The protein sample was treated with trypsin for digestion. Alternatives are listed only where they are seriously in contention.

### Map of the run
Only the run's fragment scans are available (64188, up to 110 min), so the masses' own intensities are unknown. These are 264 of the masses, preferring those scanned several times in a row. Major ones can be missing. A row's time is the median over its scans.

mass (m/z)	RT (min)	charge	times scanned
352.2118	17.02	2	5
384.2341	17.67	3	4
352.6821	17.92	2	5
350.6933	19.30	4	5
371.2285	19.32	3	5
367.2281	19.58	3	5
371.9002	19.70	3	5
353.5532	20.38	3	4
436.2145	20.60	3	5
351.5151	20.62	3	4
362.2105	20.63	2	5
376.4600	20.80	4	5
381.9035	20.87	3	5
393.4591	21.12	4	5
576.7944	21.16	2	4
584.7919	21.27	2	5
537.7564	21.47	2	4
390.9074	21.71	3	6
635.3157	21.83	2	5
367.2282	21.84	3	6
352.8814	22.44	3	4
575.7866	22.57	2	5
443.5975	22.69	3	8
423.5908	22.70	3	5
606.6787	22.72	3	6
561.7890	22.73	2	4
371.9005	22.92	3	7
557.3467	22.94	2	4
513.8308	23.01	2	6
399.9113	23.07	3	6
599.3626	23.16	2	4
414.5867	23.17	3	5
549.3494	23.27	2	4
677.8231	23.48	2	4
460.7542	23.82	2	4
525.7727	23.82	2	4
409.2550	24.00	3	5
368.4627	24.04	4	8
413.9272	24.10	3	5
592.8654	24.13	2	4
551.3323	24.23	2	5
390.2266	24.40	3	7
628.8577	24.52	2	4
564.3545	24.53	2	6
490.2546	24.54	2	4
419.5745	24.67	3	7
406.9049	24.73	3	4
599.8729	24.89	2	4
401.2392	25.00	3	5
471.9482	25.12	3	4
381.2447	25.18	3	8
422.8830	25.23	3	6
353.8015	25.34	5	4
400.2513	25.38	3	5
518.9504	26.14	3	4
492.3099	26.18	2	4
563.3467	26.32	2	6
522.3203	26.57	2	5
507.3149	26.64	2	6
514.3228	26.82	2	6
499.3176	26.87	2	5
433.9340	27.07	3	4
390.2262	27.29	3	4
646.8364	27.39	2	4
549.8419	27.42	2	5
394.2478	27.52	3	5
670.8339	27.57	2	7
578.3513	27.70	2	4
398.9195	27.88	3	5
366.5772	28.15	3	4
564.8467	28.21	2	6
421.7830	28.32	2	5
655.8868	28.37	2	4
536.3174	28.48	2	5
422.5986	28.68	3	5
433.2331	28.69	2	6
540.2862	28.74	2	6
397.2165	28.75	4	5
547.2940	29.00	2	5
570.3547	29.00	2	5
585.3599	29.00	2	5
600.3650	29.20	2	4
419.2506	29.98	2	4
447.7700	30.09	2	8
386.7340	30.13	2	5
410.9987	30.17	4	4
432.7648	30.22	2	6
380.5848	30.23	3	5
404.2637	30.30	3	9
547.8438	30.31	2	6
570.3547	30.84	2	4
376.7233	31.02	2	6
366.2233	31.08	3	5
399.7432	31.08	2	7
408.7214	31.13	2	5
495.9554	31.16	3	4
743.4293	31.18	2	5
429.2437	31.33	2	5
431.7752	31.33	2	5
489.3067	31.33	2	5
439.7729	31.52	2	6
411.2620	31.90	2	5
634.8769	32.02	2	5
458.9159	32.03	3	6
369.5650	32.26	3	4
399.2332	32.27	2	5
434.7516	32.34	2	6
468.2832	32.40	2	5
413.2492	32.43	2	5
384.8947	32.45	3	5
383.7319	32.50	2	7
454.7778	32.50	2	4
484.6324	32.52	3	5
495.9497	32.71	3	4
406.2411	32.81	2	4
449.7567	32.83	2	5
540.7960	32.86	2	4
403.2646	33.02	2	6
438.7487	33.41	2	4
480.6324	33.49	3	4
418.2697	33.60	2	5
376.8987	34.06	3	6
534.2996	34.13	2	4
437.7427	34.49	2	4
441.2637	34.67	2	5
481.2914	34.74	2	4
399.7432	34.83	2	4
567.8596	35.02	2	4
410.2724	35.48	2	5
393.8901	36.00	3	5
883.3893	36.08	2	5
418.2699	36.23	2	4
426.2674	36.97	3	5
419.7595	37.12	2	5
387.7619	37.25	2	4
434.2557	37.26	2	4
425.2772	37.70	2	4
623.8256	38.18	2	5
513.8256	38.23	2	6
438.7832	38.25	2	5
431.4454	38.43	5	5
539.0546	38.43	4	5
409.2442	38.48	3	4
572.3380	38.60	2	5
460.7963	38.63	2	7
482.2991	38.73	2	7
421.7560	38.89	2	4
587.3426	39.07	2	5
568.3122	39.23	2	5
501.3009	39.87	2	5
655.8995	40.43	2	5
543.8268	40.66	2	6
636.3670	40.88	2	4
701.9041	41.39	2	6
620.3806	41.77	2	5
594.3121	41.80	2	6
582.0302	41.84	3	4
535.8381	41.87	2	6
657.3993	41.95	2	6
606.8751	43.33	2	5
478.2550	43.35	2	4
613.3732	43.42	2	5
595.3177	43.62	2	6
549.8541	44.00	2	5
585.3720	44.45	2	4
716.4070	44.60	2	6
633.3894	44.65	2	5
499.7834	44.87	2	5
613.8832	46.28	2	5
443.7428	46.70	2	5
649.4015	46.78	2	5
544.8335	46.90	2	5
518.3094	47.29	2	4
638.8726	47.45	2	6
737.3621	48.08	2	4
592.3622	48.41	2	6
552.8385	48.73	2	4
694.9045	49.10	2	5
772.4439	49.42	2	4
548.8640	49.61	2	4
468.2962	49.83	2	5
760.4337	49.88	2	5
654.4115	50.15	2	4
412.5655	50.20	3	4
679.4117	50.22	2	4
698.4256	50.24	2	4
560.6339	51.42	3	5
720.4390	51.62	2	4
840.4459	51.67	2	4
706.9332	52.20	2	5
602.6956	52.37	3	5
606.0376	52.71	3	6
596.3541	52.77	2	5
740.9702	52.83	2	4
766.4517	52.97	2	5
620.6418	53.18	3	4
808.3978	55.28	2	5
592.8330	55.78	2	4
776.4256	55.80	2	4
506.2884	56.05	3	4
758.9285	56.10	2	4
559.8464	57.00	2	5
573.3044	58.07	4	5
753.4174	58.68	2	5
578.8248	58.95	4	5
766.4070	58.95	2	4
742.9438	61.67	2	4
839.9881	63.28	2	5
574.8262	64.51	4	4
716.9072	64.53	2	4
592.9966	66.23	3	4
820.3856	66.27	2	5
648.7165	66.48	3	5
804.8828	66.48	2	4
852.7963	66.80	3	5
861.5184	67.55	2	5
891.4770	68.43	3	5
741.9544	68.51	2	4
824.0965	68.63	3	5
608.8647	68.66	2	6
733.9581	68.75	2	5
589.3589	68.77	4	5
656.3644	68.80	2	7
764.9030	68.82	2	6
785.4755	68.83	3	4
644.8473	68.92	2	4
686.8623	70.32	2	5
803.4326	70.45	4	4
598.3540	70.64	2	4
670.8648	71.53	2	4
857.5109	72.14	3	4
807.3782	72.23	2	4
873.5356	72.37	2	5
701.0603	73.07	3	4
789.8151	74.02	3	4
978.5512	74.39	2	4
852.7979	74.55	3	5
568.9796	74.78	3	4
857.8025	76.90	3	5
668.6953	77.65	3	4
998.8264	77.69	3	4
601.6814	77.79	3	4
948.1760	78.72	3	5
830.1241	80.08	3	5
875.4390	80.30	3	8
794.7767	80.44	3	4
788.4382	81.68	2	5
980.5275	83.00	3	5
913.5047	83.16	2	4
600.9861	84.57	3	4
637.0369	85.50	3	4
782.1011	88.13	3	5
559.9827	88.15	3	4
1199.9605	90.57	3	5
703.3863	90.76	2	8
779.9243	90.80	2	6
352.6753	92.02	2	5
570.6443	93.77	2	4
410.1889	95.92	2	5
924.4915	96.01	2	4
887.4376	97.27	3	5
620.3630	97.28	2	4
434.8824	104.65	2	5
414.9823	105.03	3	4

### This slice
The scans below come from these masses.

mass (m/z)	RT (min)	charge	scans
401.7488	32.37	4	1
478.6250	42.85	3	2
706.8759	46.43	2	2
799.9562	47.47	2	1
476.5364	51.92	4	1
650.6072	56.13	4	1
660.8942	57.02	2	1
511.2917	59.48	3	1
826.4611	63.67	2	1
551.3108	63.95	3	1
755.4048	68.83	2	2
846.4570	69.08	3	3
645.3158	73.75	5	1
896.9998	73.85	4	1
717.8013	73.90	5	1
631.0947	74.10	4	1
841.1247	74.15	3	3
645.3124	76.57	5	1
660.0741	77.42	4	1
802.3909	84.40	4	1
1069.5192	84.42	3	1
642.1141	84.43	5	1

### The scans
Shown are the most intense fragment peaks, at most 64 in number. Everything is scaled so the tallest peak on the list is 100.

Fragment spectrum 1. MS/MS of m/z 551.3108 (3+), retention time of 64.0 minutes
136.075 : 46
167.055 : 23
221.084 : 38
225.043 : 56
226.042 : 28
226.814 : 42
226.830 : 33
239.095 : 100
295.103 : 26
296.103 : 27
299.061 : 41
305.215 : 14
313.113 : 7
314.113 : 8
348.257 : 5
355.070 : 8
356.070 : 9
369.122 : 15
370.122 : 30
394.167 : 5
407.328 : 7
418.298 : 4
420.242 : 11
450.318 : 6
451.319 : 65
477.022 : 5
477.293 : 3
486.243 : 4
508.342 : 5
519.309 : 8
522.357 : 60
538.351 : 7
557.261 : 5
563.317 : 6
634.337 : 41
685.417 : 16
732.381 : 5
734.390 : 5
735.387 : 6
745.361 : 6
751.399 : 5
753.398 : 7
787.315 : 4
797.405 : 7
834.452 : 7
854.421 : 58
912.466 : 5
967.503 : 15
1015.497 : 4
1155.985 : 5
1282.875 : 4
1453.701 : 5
Proposed sequence: [TMTpro]-DVDYGLYAK[TMTpro] (prob. 99%)
Interpreted peaks:
451.319 → y_1 +K[TMTpro]
522.357 → y_2 +A
685.417 → y_3 +Y
420.242 → b_1 +[TMTpro]-D
519.309 → b_2 +V
634.337 → b_3 +D
797.405 → b_4 +Y
854.421 → b_5 +G
967.503 → b_6 +L
136.075 → immonium Y
305.215 → whole tag

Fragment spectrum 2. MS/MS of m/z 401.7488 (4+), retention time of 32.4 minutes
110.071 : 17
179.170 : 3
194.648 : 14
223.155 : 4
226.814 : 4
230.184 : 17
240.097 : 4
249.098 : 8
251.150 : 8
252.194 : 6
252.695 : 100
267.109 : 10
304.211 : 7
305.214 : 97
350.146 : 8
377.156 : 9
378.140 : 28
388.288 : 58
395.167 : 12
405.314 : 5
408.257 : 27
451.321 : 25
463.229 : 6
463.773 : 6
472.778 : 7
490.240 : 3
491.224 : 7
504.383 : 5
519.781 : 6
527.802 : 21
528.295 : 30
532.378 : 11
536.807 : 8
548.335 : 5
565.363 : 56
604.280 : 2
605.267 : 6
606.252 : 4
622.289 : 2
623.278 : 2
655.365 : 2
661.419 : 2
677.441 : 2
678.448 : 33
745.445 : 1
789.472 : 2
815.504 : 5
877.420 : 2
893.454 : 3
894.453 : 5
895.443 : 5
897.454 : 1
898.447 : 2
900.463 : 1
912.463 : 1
Proposed sequence: [TMTpro]-KVQEHLNK[TMTpro] (prob. 45%); else K[TMTpro]VQEHLNK[TMTpro] (prob. 45%)
The doubt is over which residue is modified.
Interpreted peaks for the first candidate:
451.321 → y_1 +K[TMTpro]
565.363 → y_2 +N
678.448 → y_3 +L
815.504 → y_4 +H
408.257 → y_4 2+
472.778 → y_5 2+ +E
536.807 → y_6 2+ +Q
532.378 → b_2 +[TMTpro]-KV
789.472 → b_4 +QE
463.773 → b_5 2+ +H
548.335 → y_2-NH3
661.419 → y_3-NH3
527.802 → y_6-H2O 2+
528.295 → y_6-NH3 2+
405.314 → a_1
504.383 → a_2
377.156 → QEH-H2O internal
395.167 → QEH internal
110.071 → immonium H
305.214 → whole tag

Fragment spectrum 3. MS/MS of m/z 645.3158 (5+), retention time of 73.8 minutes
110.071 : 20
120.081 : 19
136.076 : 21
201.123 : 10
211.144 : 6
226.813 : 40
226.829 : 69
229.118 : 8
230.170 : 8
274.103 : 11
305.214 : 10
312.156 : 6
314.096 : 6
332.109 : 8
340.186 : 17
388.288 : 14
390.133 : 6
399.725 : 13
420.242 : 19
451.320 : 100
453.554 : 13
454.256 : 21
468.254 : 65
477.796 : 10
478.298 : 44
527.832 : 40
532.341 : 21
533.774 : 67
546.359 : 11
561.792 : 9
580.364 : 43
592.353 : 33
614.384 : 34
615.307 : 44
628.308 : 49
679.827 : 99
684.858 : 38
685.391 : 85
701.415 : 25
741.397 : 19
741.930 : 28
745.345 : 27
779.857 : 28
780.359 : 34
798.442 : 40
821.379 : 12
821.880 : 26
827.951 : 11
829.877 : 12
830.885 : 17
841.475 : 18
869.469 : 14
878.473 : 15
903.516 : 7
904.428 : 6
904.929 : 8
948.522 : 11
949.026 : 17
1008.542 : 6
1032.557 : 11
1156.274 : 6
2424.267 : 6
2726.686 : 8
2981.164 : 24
Proposed sequence: [TMTpro]-DAGIHHMYEMSTLIDDTM[Oxidation]FNEK[TMTpro] (prob. 85%)
Interpreted peaks:
451.320 → y_1 +K[TMTpro]
580.364 → y_2 +E
841.475 → y_4 +FN
420.242 → b_1 +[TMTpro]-D
798.442 → b_5
399.725 → b_5 2+
468.254 → b_6 2+ +H
533.774 → b_7 2+ +M
615.307 → b_8 2+ +Y
679.827 → b_9 2+ +E
453.554 → b_9 3+
745.345 → b_10 2+ +M
779.857 → b_11-H2O 2+
201.123 → ID-CO internal
229.118 → ID internal
314.096 → DDT-H2O internal
332.109 → DDT internal
110.071 → immonium H
120.081 → immonium F
136.076 → immonium Y
305.214 → whole tag
780.359 → b_11-H2O 2+ isotope

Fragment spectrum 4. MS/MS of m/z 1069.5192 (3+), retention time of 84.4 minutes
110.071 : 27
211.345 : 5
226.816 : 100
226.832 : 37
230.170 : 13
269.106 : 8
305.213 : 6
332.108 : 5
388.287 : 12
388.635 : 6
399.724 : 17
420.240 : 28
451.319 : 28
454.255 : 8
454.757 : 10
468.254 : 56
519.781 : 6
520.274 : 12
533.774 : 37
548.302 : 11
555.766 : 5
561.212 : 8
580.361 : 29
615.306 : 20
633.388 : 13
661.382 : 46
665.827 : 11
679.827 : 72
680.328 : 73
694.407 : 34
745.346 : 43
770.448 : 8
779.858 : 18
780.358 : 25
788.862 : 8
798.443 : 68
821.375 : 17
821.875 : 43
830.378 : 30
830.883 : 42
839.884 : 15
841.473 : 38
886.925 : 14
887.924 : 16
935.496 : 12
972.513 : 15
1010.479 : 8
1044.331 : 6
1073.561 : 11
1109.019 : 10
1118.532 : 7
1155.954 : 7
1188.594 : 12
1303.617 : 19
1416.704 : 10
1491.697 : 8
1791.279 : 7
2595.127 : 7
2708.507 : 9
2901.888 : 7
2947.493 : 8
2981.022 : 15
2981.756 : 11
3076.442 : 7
Against scan 3, this peptide measures about 16.01 Da lighter. Recurring here: scan 3's b_6 2+, b_7 2+, b_8 2+, b_9 2+, b_10 2+, y_1, y_2 and y_4.
Proposed sequence: [TMTpro]-DAGIHHMYEMSTLIDDTMFNEK[TMTpro] (prob. 99%)
Interpreted peaks:
451.319 → y_1 +K[TMTpro]
580.361 → y_2 +E
694.407 → y_3 +N
841.473 → y_4 +F
972.513 → y_5 +M
1073.561 → y_6 +T
1188.594 → y_7 +D
1303.617 → y_8 +D
1416.704 → y_9 +I
420.240 → b_1 +[TMTpro]-D
548.302 → b_3 +AG
661.382 → b_4 +I
798.443 → b_5 +H
399.724 → b_5 2+
935.496 → b_6 +H
468.254 → b_6 2+
533.774 → b_7 2+ +M
615.306 → b_8 2+ +Y
679.827 → b_9 2+ +E
745.346 → b_10 2+ +M
788.862 → b_11 2+ +S
779.858 → b_11-H2O 2+
830.378 → b_12-H2O 2+
886.925 → b_13-H2O 2+
1109.019 → b_17-H2O 2+
633.388 → a_4
770.448 → a_5
269.106 → HM internal
332.108 → DDT internal
561.212 → HMYE internal
110.071 → immonium H
305.213 → whole tag
680.328 → b_9 2+ isotope
780.358 → b_11-H2O 2+ isotope
830.883 → b_12-H2O 2+ isotope

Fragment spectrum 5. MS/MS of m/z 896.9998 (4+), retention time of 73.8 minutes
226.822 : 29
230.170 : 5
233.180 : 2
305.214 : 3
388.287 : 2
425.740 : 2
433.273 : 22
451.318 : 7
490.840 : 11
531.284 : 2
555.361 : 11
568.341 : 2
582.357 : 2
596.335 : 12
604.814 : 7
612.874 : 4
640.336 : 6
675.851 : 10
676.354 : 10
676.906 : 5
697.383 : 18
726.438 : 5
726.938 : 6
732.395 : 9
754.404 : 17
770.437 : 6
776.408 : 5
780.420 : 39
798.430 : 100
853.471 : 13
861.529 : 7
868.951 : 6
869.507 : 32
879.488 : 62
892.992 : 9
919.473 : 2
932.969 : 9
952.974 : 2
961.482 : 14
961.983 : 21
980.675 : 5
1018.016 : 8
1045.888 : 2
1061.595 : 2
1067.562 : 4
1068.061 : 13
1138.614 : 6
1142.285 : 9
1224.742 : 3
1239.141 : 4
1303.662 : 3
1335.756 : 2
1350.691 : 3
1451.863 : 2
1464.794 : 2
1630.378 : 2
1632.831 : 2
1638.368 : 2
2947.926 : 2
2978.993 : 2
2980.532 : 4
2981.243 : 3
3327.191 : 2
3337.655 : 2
Proposed sequence: [TMTpro]-SVSRDEVMAALSGQEGIVVQDEPK[TMTpro]K[TMTpro] (prob. 99%)
Interpreted peaks:
451.318 → y_1 +K[TMTpro]
980.675 → y_3 +PK[TMTpro]
490.840 → y_3 2+
555.361 → y_4 2+ +E
1224.742 → y_5 +D
612.874 → y_5 2+
676.906 → y_6 2+ +Q
1451.863 → y_7 +V
726.438 → y_7 2+
1061.595 → y_14 2+
604.814 → b_8 2+
640.336 → b_9 2+ +A
1350.691 → b_10 +A
675.851 → b_10 2+
732.395 → b_11 2+ +L
932.969 → b_15 2+
961.482 → b_16 2+ +G
1018.016 → b_17 2+ +I
1067.562 → b_18 2+ +V
952.974 → b_16-NH3 2+
305.214 → whole tag
676.354 → b_10 2+ isotope
726.938 → y_7 2+ isotope
961.983 → b_16 2+ isotope

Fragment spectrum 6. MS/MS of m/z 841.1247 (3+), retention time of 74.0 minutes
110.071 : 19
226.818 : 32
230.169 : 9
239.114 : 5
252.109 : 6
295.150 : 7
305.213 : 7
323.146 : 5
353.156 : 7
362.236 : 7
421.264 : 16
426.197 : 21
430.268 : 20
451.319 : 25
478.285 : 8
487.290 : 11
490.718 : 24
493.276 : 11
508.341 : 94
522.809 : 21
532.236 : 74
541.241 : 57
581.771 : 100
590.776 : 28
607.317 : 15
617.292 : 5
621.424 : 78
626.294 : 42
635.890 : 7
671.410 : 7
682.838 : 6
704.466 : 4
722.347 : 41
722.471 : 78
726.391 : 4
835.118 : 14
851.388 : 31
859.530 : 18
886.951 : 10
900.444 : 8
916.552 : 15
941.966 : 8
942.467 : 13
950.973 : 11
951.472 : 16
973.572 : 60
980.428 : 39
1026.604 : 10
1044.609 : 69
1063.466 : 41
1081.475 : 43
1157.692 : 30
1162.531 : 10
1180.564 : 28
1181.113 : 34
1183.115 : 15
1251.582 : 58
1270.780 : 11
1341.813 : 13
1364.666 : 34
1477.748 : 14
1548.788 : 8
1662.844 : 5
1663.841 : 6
Proposed sequence: [TMTpro]-GMNDEETVALIAGGHTLGK[TMTpro] (prob. 99%)
Interpreted peaks:
451.319 → y_1 +K[TMTpro]
508.341 → y_2 +G
621.424 → y_3 +L
722.471 → y_4 +T
859.530 → y_5 +H
430.268 → y_5 2+
916.552 → y_6 +G
973.572 → y_7 +G
487.290 → y_7 2+
1044.609 → y_8 +A
522.809 → y_8 2+
1157.692 → y_9 +I
1270.780 → y_10 +L
635.890 → y_10 2+
1341.813 → y_11 +A
671.410 → y_11 2+
362.236 → b_1 +[TMTpro]-G
493.276 → b_2 +M
607.317 → b_3 +N
722.347 → b_4 +D
851.388 → b_5 +E
980.428 → b_6 +E
1081.475 → b_7 +T
1251.582 → b_9 +VA
1364.666 → b_10 +L
1477.748 → b_11 +I
1548.788 → b_12 +A
900.444 → b_15 2+ +GGH
950.973 → b_16 2+ +T
704.466 → y_4-H2O
421.264 → y_5-H2O 2+
478.285 → y_7-H2O 2+
1026.604 → y_8-H2O
1063.466 → b_7-H2O
1162.531 → b_8-H2O
941.966 → b_16-H2O 2+
942.467 → b_16-NH3 2+
835.118 → p-H2O 3+
239.114 → HT internal
252.109 → GGH internal
323.146 → AGGH internal
353.156 → GGHT internal
110.071 → immonium H
305.213 → whole tag
951.472 → b_16 2+ isotope

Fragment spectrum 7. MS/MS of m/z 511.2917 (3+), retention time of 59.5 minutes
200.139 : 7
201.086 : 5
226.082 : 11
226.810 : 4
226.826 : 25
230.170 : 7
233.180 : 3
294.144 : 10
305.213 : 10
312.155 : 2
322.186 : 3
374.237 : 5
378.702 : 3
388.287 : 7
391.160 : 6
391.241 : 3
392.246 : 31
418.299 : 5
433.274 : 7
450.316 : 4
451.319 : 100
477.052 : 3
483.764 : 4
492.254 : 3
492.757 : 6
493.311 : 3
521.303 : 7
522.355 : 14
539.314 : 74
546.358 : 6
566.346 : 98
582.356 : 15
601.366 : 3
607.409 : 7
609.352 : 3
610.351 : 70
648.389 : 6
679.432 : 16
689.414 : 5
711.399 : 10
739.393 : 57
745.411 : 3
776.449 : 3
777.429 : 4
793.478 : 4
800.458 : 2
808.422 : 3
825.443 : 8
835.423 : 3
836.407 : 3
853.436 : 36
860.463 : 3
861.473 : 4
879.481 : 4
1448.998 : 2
Proposed sequence: [TMTpro]-SFAENLDK[TMTpro] (prob. 99%)
Interpreted peaks:
451.319 → y_1 +K[TMTpro]
566.346 → y_2 +D
679.432 → y_3 +L
793.478 → y_4 +N
392.246 → b_1 +[TMTpro]-S
539.314 → b_2 +F
610.351 → b_3 +A
739.393 → b_4 +E
853.436 → b_5 +N
776.449 → y_4-NH3
521.303 → b_2-H2O
835.423 → b_5-H2O
836.407 → b_5-NH3
582.356 → a_3
711.399 → a_4
825.443 → a_5
201.086 → AE internal
305.213 → whole tag

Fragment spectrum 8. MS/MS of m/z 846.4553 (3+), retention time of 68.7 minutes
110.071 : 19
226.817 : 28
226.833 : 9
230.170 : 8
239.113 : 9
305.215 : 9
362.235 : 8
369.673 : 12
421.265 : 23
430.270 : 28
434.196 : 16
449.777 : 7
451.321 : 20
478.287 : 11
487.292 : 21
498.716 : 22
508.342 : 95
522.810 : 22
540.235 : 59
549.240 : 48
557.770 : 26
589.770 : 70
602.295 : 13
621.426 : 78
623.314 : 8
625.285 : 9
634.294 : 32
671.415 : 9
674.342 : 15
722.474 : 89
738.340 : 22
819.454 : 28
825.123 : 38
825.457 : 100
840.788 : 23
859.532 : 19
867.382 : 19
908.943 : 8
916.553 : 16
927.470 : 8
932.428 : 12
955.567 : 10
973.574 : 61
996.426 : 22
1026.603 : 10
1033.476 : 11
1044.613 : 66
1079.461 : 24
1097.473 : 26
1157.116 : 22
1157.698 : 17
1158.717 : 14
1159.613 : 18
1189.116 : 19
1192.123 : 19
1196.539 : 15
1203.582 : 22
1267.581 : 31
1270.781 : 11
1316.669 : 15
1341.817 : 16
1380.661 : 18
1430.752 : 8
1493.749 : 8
Against scan 6, this peptide measures about 15.99 Da heavier. Recurring here: scan 6's y_7, y_7 2+, y_8, y_8 2+, y_9, y_10, y_11 and y_11 2+. Shifted by that mass: that scan's b_3 to 623.314, b_4 to 738.340, b_5 to 867.382, b_6 to 996.426, b_7 to 1097.473.
Proposed sequence: [TMTpro]-GM[Oxidation]NDEETVALIAGGHTLGK[TMTpro] (prob. 99%)
Interpreted peaks:
451.321 → y_1 +K[TMTpro]
508.342 → y_2 +G
621.426 → y_3 +L
722.474 → y_4 +T
859.532 → y_5 +H
430.270 → y_5 2+
916.553 → y_6 +G
973.574 → y_7 +G
487.292 → y_7 2+
1044.613 → y_8 +A
522.810 → y_8 2+
1157.698 → y_9 +I
1270.781 → y_10 +L
1341.817 → y_11 +A
671.415 → y_11 2+
362.235 → b_1 +[TMTpro]-G
623.314 → b_3 +M[Oxidation]N
738.340 → b_4 +D
867.382 → b_5 +E
996.426 → b_6 +E
1097.473 → b_7 +T
1196.539 → b_8 +V
1267.581 → b_9 +A
1380.661 → b_10 +L
1493.749 → b_11 +I
421.265 → y_5-H2O 2+
449.777 → y_6-H2O 2+
955.567 → y_7-H2O
478.287 → y_7-H2O 2+
1026.603 → y_8-H2O
674.342 → b_4-CH4SO
932.428 → b_6-CH4SO
1033.476 → b_7-CH4SO
1079.461 → b_7-H2O
1203.582 → b_9-CH4SO
1316.669 → b_10-CH4SO
825.123 → p-CH4SO 3+
840.788 → p-NH3 3+
239.113 → HT internal
110.071 → immonium H
305.215 → whole tag
825.457 → p-CH4SO 3+ isotope

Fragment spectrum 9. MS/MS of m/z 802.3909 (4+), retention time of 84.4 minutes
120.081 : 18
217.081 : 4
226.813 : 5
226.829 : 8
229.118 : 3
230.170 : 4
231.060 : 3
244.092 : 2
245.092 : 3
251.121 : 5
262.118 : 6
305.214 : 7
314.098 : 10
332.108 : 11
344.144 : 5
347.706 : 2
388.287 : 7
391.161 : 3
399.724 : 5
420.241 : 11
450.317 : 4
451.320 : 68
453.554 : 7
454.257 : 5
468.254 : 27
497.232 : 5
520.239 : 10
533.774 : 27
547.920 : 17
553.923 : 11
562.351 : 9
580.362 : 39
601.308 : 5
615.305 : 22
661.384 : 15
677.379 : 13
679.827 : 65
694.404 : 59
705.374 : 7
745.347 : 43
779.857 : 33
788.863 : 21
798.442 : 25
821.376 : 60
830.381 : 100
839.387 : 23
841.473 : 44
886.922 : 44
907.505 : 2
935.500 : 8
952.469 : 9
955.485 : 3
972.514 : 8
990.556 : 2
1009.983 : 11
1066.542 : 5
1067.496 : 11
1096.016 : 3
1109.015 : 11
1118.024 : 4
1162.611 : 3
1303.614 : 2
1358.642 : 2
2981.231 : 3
Same neutral mass as scan 4, at another charge and at about the same time. Shared peaks include scan 4's b_10 2+, b_11 2+, y_1, y_2, y_3, y_4, y_5 and y_8.
Proposed sequence: [TMTpro]-DAGIHHMYEMSTLIDDTMFNEK[TMTpro] (prob. 99%)
Interpreted peaks:
451.320 → y_1 +K[TMTpro]
580.362 → y_2 +E
694.404 → y_3 +N
347.706 → y_3 2+
841.473 → y_4 +F
972.514 → y_5 +M
1303.614 → y_8 +DDT
420.241 → b_1 +[TMTpro]-D
661.384 → b_4 +AGI
798.442 → b_5 +H
399.724 → b_5 2+
935.500 → b_6 +H
468.254 → b_6 2+
1066.542 → b_7 +M
533.774 → b_7 2+
615.305 → b_8 2+ +Y
1358.642 → b_9 +E
679.827 → b_9 2+
453.554 → b_9 3+
745.347 → b_10 2+ +M
497.232 → b_10 3+
788.863 → b_11 2+ +S
839.387 → b_12 2+ +T
952.469 → b_14 2+ +LI
1009.983 → b_15 2+ +D
1067.496 → b_16 2+ +D
1118.024 → b_17 2+ +T
562.351 → y_2-H2O
677.379 → y_3-NH3
955.485 → y_5-NH3
779.857 → b_11-H2O 2+
830.381 → b_12-H2O 2+
886.922 → b_13-H2O 2+
1109.015 → b_17-H2O 2+
907.505 → a_6
217.081 → DT internal
229.118 → ID internal
231.060 → DD internal
244.092 → NE internal
262.118 → FN internal
314.098 → DDT-H2O internal
332.108 → DDT internal
344.144 → IDD internal
391.161 → FNE internal
120.081 → immonium F
305.214 → whole tag

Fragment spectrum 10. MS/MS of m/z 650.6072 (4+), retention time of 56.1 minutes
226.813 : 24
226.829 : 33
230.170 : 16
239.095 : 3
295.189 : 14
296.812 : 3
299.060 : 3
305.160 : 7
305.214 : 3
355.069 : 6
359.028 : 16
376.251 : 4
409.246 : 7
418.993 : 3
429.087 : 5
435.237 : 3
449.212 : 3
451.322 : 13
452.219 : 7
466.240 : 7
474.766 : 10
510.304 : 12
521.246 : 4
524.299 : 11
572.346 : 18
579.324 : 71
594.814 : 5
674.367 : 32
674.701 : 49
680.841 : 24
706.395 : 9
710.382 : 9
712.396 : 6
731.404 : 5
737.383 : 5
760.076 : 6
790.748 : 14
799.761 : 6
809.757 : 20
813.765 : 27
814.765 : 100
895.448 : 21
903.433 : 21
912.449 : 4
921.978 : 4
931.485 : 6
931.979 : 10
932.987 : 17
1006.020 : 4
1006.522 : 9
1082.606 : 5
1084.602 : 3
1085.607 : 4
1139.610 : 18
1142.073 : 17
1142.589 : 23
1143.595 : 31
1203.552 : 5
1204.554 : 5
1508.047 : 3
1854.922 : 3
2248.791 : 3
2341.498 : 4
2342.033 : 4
Proposed sequence: [TMTpro]-AGRPATNSEGDLK[TMTpro]DIGSFR (prob. 99%)
Interpreted peaks:
466.240 → y_4
579.324 → y_5 +I
706.395 → y_10 2+
921.978 → y_14 2+
1006.020 → y_16 2+ +PA
376.251 → b_1 +[TMTpro]-A
295.189 → b_3 2+ +GR
594.814 → b_9 2+
680.841 → b_11 2+ +GD
737.383 → b_12 2+ +L
674.367 → b_14 3+ +K[TMTpro]D
1139.610 → b_17 2+ +IGS
760.076 → b_17 3+
305.160 → y_2-NH3
449.212 → y_4-NH3
572.346 → b_3-NH3
305.214 → whole tag
674.701 → b_14 3+ isotope

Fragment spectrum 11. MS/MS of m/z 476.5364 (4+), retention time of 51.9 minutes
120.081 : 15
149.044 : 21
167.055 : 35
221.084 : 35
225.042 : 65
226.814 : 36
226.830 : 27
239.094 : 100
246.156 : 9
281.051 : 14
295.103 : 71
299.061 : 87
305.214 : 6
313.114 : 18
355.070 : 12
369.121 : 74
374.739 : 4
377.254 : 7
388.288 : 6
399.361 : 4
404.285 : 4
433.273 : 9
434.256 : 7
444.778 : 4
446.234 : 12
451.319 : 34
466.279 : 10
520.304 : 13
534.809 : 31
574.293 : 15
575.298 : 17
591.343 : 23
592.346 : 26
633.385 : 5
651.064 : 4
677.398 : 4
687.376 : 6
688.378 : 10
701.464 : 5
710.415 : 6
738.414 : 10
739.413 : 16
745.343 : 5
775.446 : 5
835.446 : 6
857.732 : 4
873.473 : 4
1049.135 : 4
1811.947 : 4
Proposed sequence: [TMTpro]-EIIDRHLAEAK[TMTpro] (prob. 90%)
Interpreted peaks:
451.319 → y_1 +K[TMTpro]
434.256 → b_1 +[TMTpro]-E
775.446 → b_4 +IID
466.279 → b_5 2+ +R
534.809 → b_6 2+ +H
633.385 → y_3-H2O
305.214 → whole tag
Probable co-eluting peptide: [TMTpro]-QSAFLQAEAR [z=3] - y_2 246.156, y_4 446.234, b_2 520.304, y_5 574.293, b_3 591.343, y_6 687.376, b_4 738.414

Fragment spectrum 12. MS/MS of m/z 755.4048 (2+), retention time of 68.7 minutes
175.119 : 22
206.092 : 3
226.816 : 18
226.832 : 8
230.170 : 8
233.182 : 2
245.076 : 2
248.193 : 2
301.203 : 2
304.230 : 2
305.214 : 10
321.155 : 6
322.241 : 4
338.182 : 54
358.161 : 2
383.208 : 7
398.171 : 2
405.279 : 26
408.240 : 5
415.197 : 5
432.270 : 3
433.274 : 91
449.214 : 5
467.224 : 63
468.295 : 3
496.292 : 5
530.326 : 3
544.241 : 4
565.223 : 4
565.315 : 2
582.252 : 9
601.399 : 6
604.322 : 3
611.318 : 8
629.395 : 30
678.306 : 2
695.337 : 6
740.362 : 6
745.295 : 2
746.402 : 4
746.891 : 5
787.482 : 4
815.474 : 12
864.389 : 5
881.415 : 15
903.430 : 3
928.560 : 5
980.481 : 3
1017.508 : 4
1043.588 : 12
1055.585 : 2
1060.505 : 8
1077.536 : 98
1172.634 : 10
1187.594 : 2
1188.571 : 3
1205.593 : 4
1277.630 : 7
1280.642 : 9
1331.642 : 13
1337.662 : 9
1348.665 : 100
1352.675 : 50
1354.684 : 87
Proposed sequence: [TMTpro]-QPVWLDEYR (prob. 99%)
Interpreted peaks:
175.119 → y_1 +R
338.182 → y_2 +Y
467.224 → y_3 +E
582.252 → y_4 +D
695.337 → y_5 +L
881.415 → y_6 +W
980.481 → y_7 +V
1077.536 → y_8 +P
433.274 → b_1 +[TMTpro]-Q
530.326 → b_2 +P
629.395 → b_3 +V
815.474 → b_4 +W
928.560 → b_5 +L
1043.588 → b_6 +D
1172.634 → b_7 +E
321.155 → y_2-NH3
449.214 → y_3-H2O
565.223 → y_4-NH3
678.306 → y_5-NH3
864.389 → y_6-NH3
1060.505 → y_8-NH3
405.279 → a_1
601.399 → a_3
787.482 → a_4
746.402 → p-H2O 2+
746.891 → p-NH3 2+
245.076 → DE internal
358.161 → LDE internal
383.208 → PVW internal
415.197 → WLD internal
496.292 → PVWL internal
544.241 → WLDE internal
611.318 → PVWLD internal
740.362 → PVWLDE internal
305.214 → whole tag

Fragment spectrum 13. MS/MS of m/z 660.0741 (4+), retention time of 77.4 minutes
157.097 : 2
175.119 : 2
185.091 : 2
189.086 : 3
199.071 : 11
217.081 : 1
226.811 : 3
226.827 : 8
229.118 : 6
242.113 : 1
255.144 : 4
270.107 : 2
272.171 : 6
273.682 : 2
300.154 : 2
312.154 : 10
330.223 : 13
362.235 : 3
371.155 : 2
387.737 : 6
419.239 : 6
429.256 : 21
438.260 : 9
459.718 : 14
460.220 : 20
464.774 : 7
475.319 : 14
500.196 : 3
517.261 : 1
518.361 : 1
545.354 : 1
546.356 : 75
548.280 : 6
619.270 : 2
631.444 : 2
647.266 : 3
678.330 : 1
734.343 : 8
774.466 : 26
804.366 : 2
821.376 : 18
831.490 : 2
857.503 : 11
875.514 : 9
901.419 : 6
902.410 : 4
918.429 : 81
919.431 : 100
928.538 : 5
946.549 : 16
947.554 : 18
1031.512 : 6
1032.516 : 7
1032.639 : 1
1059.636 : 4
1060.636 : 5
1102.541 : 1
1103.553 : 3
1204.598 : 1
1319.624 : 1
Proposed sequence: no peptide assigned
Several fragments fit a peptide of similar m/z: [TMTpro]-GLAIDTALPSGEEFPR [z=3] - y_1 175.119, y_2 272.171, y_3 419.239, b_2 475.319, b_3 546.356, y_4 548.280, y_6 734.343, b_5 774.466, y_7 821.376, b_6 875.514, y_8 918.429, b_7 946.549, y_9 1031.512, b_8 1059.636

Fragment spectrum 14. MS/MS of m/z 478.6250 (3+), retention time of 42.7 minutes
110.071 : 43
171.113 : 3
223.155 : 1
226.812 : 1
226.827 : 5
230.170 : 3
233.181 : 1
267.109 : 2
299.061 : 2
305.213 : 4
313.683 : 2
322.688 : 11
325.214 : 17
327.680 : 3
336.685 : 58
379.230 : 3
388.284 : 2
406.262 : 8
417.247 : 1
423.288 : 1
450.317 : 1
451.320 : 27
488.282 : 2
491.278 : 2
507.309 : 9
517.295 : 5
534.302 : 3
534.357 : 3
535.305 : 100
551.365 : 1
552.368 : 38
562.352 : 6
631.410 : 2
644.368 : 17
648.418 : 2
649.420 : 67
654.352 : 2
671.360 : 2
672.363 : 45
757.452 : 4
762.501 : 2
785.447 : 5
Proposed sequence: [TMTpro]-TEHLPTK[TMTpro] (prob. 99%)
Interpreted peaks:
451.320 → y_1 +K[TMTpro]
552.368 → y_2 +T
649.420 → y_3 +P
325.214 → y_3 2+
762.501 → y_4 +L
406.262 → b_1 +[TMTpro]-T
535.305 → b_2 +E
672.363 → b_3 +H
336.685 → b_3 2+
785.447 → b_4 +L
534.357 → y_2-H2O
631.410 → y_3-H2O
517.295 → b_2-H2O
654.352 → b_3-H2O
327.680 → b_3-H2O 2+
507.309 → a_2
644.368 → a_3
757.452 → a_4
267.109 → EH internal
110.071 → immonium H
305.213 → whole tag

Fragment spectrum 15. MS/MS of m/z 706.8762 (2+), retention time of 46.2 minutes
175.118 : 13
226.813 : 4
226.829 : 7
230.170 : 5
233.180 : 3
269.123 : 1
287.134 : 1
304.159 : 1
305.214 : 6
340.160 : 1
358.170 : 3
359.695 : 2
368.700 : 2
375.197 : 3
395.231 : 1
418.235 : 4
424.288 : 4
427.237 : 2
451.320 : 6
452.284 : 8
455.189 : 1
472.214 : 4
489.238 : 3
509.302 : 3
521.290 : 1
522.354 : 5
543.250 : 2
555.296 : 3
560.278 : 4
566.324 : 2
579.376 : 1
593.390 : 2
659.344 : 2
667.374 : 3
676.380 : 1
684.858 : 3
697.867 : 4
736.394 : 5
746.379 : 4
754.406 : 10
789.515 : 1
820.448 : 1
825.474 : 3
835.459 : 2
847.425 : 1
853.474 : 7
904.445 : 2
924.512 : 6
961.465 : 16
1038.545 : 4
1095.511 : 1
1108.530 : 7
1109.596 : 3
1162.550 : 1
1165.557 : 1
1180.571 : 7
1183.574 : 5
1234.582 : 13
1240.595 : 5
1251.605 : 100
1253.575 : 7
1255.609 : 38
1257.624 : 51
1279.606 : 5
Proposed sequence: [TMTpro]-FGGTSVANAER (prob. 99%)
Interpreted peaks:
175.118 → y_1 +R
304.159 → y_2 +E
375.197 → y_3 +A
489.238 → y_4 +N
560.278 → y_5 +A
659.344 → y_6 +V
746.379 → y_7 +S
847.425 → y_8 +T
904.445 → y_9 +G
961.465 → y_10 +G
452.284 → b_1 +[TMTpro]-F
509.302 → b_2 +G
566.324 → b_3 +G
667.374 → b_4 +T
754.406 → b_5 +S
853.474 → b_6 +V
924.512 → b_7 +A
1038.545 → b_8 +N
1109.596 → b_9 +A
287.134 → y_2-NH3
358.170 → y_3-NH3
472.214 → y_4-NH3
543.250 → y_5-NH3
736.394 → b_5-H2O
835.459 → b_6-H2O
424.288 → a_1
825.474 → a_6
697.867 → p-H2O 2+
305.214 → whole tag

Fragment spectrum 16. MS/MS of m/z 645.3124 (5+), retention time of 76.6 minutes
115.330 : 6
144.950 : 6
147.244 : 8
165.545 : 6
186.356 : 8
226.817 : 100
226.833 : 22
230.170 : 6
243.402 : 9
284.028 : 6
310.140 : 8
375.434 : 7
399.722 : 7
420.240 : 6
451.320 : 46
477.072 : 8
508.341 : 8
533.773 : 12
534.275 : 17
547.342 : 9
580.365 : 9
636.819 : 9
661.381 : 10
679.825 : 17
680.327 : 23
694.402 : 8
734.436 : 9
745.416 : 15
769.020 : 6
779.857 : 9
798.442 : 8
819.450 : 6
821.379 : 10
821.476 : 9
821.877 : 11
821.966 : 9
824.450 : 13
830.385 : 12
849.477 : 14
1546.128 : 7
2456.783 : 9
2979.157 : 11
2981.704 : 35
Proposed sequence: [TMTpro]-DAGIHHMYEM[Oxidation]STLIDDTMFNEK[TMTpro] (prob. 45%); else [TMTpro]-DAGIHHMYEMSTLIDDTM[Oxidation]FNEK[TMTpro] (prob. 40%)
The doubt is over which residue is modified.
Interpreted peaks for the first candidate:
451.320 → y_1 +K[TMTpro]
580.365 → y_2 +E
694.402 → y_3 +N
420.240 → b_1 +[TMTpro]-D
661.381 → b_4 +AGI
798.442 → b_5 +H
399.722 → b_5 2+
533.773 → b_7 2+ +HM
679.825 → b_9 2+ +YE
824.450 → y_4-NH3
680.327 → b_9 2+ isotope

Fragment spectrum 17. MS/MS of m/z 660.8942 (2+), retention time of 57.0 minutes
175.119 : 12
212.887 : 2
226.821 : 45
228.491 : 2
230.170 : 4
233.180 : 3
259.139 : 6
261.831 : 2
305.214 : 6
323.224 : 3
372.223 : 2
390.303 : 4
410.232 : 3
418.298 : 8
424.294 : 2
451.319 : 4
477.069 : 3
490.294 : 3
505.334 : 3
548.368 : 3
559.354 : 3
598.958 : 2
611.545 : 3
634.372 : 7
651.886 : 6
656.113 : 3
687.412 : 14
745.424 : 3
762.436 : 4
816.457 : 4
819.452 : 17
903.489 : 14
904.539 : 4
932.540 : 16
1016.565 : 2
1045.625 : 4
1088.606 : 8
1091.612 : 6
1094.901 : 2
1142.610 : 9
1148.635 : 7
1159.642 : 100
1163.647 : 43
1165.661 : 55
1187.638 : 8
Proposed sequence: [TMTpro]-LSEQGLITR (prob. 99%)
Interpreted peaks:
175.119 → y_1 +R
559.354 → y_5
687.412 → y_6 +Q
816.457 → y_7 +E
903.489 → y_8 +S
418.298 → b_1 +[TMTpro]-L
505.334 → b_2 +S
634.372 → b_3 +E
762.436 → b_4 +Q
819.452 → b_5 +G
932.540 → b_6 +L
1045.625 → b_7 +I
259.139 → y_2-NH3
372.223 → y_3-NH3
390.303 → a_1
904.539 → a_6
651.886 → p-H2O 2+
305.214 → whole tag

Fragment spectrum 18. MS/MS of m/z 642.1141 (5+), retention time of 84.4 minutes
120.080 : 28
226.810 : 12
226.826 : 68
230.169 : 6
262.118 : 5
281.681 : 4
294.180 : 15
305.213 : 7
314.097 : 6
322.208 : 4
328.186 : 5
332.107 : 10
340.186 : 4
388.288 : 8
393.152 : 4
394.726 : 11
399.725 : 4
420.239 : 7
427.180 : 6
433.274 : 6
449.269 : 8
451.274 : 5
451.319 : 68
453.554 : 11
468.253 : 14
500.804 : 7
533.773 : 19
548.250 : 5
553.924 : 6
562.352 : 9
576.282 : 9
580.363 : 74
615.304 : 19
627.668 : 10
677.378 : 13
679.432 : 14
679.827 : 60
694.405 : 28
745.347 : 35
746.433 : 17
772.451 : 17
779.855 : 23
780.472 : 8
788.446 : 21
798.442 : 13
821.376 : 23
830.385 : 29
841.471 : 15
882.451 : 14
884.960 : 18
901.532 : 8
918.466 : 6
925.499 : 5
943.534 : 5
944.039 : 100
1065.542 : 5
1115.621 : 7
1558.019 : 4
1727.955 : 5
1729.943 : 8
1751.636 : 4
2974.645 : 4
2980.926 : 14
The same neutral mass as scan 9, at another charge and at about the same time. Recurring here: scan 9's b_8 2+, b_9 2+, b_9 3+, b_10 2+, y_1, y_2, y_3 and y_4.
Proposed sequence: [TMTpro]-DAGIHHMYEMSTLIDDTMFNEK[TMTpro] (prob. 99%)
Interpreted peaks:
451.319 → y_1 +K[TMTpro]
580.363 → y_2 +E
694.405 → y_3 +N
841.471 → y_4 +F
420.239 → b_1 +[TMTpro]-D
798.442 → b_5
399.725 → b_5 2+
468.253 → b_6 2+ +H
533.773 → b_7 2+ +M
615.304 → b_8 2+ +Y
679.827 → b_9 2+ +E
453.554 → b_9 3+
745.347 → b_10 2+ +M
562.352 → y_2-H2O
281.681 → y_2-H2O 2+
677.378 → y_3-NH3
779.855 → b_11-H2O 2+
830.385 → b_12-H2O 2+
262.118 → FN internal
314.097 → DDT-H2O internal
332.107 → DDT internal
120.080 → immonium F
305.213 → whole tag

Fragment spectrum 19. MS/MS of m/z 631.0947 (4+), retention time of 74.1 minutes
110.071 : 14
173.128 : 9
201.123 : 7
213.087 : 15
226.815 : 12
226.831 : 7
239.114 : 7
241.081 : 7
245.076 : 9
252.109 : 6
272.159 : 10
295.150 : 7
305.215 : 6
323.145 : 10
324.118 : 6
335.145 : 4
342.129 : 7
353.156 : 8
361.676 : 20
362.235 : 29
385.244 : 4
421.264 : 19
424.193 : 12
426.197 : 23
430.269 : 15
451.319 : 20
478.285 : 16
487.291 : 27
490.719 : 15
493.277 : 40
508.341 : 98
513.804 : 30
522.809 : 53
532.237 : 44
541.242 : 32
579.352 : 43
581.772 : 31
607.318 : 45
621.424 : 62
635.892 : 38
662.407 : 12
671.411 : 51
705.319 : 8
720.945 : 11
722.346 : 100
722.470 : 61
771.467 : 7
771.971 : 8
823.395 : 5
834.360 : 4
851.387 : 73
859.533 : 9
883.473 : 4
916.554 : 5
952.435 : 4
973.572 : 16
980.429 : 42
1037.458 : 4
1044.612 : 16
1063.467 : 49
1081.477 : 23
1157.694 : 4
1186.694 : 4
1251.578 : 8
Same neutral mass as scan 6, in a different charge state and at about the same time. Shared peaks include that scan's y_6, y_7, y_7 2+, y_8, y_8 2+, y_9, y_10 2+ and y_11 2+.
Proposed sequence: [TMTpro]-GMNDEETVALIAGGHTLGK[TMTpro] (prob. 99%)
Interpreted peaks:
451.319 → y_1 +K[TMTpro]
508.341 → y_2 +G
621.424 → y_3 +L
722.470 → y_4 +T
859.533 → y_5 +H
430.269 → y_5 2+
916.554 → y_6 +G
973.572 → y_7 +G
487.291 → y_7 2+
1044.612 → y_8 +A
522.809 → y_8 2+
1157.694 → y_9 +I
579.352 → y_9 2+
635.892 → y_10 2+ +L
671.411 → y_11 2+ +A
720.945 → y_12 2+ +V
771.467 → y_13 2+ +T
362.235 → b_1 +[TMTpro]-G
493.277 → b_2 +M
607.318 → b_3 +N
722.346 → b_4 +D
851.387 → b_5 +E
980.429 → b_6 +E
1081.477 → b_7 +T
1251.578 → b_9 +VA
421.264 → y_5-H2O 2+
478.285 → y_7-H2O 2+
513.804 → y_8-H2O 2+
662.407 → y_11-H2O 2+
705.319 → b_4-NH3
834.360 → b_5-NH3
1063.467 → b_7-H2O
823.395 → a_5
952.435 → a_6
173.128 → TV-CO internal
201.123 → TV internal
239.114 → HT internal
245.076 → DE internal
252.109 → GGH internal
272.159 → TVA internal
323.145 → AGGH internal
353.156 → GGHT internal
385.244 → TVAL internal
110.071 → immonium H
305.215 → whole tag
771.971 → y_13 2+ isotope

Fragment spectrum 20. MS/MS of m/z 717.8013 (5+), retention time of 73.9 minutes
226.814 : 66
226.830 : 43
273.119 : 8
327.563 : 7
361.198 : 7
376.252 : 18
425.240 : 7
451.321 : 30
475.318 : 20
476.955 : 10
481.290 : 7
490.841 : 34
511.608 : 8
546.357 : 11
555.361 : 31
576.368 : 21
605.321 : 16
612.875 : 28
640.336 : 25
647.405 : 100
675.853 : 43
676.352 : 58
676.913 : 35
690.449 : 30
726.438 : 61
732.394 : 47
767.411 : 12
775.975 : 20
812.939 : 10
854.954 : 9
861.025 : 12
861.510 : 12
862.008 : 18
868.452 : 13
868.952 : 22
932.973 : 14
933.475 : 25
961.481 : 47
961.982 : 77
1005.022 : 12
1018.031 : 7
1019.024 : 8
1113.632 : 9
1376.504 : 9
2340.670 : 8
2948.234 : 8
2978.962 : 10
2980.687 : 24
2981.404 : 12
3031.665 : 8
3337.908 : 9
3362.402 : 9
The same neutral mass as scan 5, at another charge and at about the same time. The peaks in common include that scan's b_15 2+, b_16 2+, b_17 2+, y_1, y_3 2+, y_4 2+, y_5 2+ and y_7 2+.
Proposed sequence: [TMTpro]-SVSRDEVMAALSGQEGIVVQDEPK[TMTpro]K[TMTpro] (prob. 99%)
Interpreted peaks:
451.321 → y_1 +K[TMTpro]
490.841 → y_3 2+ +PK[TMTpro]
327.563 → y_3 3+
555.361 → y_4 2+ +E
612.875 → y_5 2+ +D
726.438 → y_7 2+ +VQ
775.975 → y_8 2+ +V
861.025 → y_10 2+ +GI
425.240 → b_5 2+
640.336 → b_9 2+
675.853 → b_10 2+ +A
732.394 → b_11 2+ +L
868.452 → b_14 2+ +SGQ
932.973 → b_15 2+ +E
961.481 → b_16 2+ +G
1018.031 → b_17 2+ +I
546.357 → y_4-H2O 2+
273.119 → SGQ internal
676.352 → b_10 2+ isotope
868.952 → b_14 2+ isotope
933.475 → b_15 2+ isotope
961.982 → b_16 2+ isotope

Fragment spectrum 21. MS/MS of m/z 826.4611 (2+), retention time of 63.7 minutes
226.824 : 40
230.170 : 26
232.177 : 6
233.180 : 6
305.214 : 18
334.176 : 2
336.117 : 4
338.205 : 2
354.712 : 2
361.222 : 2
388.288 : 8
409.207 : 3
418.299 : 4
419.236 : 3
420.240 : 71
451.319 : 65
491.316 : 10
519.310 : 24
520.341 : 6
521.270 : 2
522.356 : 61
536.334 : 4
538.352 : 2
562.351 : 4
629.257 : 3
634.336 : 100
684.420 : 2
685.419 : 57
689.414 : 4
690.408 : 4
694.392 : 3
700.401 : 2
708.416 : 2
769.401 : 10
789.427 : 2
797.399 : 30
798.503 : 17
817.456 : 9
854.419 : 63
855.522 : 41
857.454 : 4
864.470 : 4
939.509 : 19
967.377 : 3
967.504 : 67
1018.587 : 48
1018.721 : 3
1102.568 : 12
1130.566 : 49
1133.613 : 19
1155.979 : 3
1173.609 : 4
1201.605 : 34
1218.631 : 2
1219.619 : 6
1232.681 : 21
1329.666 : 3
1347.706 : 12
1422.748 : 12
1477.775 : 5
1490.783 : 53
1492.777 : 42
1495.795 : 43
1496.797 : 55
The same neutral mass as scan 1, in a different charge state and at about the same time. Shared peaks include that scan's b_2, b_3, b_4, b_5, b_6, y_1, y_2 and y_3.
Proposed sequence: [TMTpro]-DVDYGLYAK[TMTpro] (prob. 99%)
Interpreted peaks:
451.319 → y_1 +K[TMTpro]
522.356 → y_2 +A
685.419 → y_3 +Y
798.503 → y_4 +L
855.522 → y_5 +G
1018.587 → y_6 +Y
1133.613 → y_7 +D
1232.681 → y_8 +V
420.240 → b_1 +[TMTpro]-D
519.310 → b_2 +V
634.336 → b_3 +D
797.399 → b_4 +Y
854.419 → b_5 +G
967.504 → b_6 +L
1130.566 → b_7 +Y
1201.605 → b_8 +A
491.316 → a_2
769.401 → a_4
939.509 → a_6
1102.568 → a_7
1173.609 → a_8
817.456 → p-H2O 2+
334.176 → YGL internal
336.117 → DYG internal
305.214 → whole tag

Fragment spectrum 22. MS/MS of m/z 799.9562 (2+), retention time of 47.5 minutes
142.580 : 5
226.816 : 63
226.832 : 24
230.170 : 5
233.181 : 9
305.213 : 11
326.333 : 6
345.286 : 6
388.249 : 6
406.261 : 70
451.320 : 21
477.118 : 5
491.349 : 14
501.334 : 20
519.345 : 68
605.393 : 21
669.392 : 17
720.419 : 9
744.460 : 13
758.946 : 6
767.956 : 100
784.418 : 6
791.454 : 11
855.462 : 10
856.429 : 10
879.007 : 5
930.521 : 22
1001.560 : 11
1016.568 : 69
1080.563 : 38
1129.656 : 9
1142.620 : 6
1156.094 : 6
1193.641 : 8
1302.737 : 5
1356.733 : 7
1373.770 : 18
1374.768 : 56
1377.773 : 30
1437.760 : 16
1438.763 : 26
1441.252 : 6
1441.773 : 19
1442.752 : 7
Proposed sequence: [TMTpro]-TIPQADAM[Oxidation]K[TMTpro] (prob. 99%)
Interpreted peaks:
451.320 → y_1 +K[TMTpro]
669.392 → y_3 +AM[Oxidation]
784.418 → y_4 +D
855.462 → y_5 +A
1080.563 → y_7 +PQ
1193.641 → y_8 +I
406.261 → b_1 +[TMTpro]-T
519.345 → b_2 +I
744.460 → b_4 +PQ
930.521 → b_6 +AD
1001.560 → b_7 +A
605.393 → y_3-CH4SO
720.419 → y_4-CH4SO
791.454 → y_5-CH4SO
1016.568 → y_7-CH4SO
1129.656 → y_8-CH4SO
501.334 → b_2-H2O
491.349 → a_2
767.956 → p-CH4SO 2+
305.213 → whole tag

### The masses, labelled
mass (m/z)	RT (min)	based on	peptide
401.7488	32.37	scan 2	[TMTpro]-KVQEHLNK[TMTpro] (site uncertain)
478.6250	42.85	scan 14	[TMTpro]-TEHLPTK[TMTpro]
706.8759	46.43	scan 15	[TMTpro]-FGGTSVANAER
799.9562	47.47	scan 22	[TMTpro]-TIPQADAM[Oxidation]K[TMTpro]
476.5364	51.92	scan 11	[TMTpro]-EIIDRHLAEAK[TMTpro]
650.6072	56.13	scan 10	[TMTpro]-AGRPATNSEGDLK[TMTpro]DIGSFR
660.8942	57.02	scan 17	[TMTpro]-LSEQGLITR
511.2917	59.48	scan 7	[TMTpro]-SFAENLDK[TMTpro]
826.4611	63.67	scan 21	[TMTpro]-DVDYGLYAK[TMTpro]
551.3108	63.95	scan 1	[TMTpro]-DVDYGLYAK[TMTpro]
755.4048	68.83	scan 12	[TMTpro]-QPVWLDEYR
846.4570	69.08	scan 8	[TMTpro]-GM[Oxidation]NDEETVALIAGGHTLGK[TMTpro]
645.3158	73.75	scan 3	[TMTpro]-DAGIHHMYEMSTLIDDTM[Oxidation]FNEK[TMTpro]
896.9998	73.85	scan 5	[TMTpro]-SVSRDEVMAALSGQEGIVVQDEPK[TMTpro]K[TMTpro]
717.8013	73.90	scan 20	[TMTpro]-SVSRDEVMAALSGQEGIVVQDEPK[TMTpro]K[TMTpro]
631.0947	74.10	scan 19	[TMTpro]-GMNDEETVALIAGGHTLGK[TMTpro]
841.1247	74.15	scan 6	[TMTpro]-GMNDEETVALIAGGHTLGK[TMTpro]
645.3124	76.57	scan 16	[TMTpro]-DAGIHHMYEM[Oxidation]STLIDDTMFNEK[TMTpro] (site uncertain)
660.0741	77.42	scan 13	unlabelled
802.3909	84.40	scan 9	[TMTpro]-DAGIHHMYEMSTLIDDTMFNEK[TMTpro]
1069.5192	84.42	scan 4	[TMTpro]-DAGIHHMYEMSTLIDDTMFNEK[TMTpro]
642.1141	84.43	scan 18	[TMTpro]-DAGIHHMYEMSTLIDDTMFNEK[TMTpro]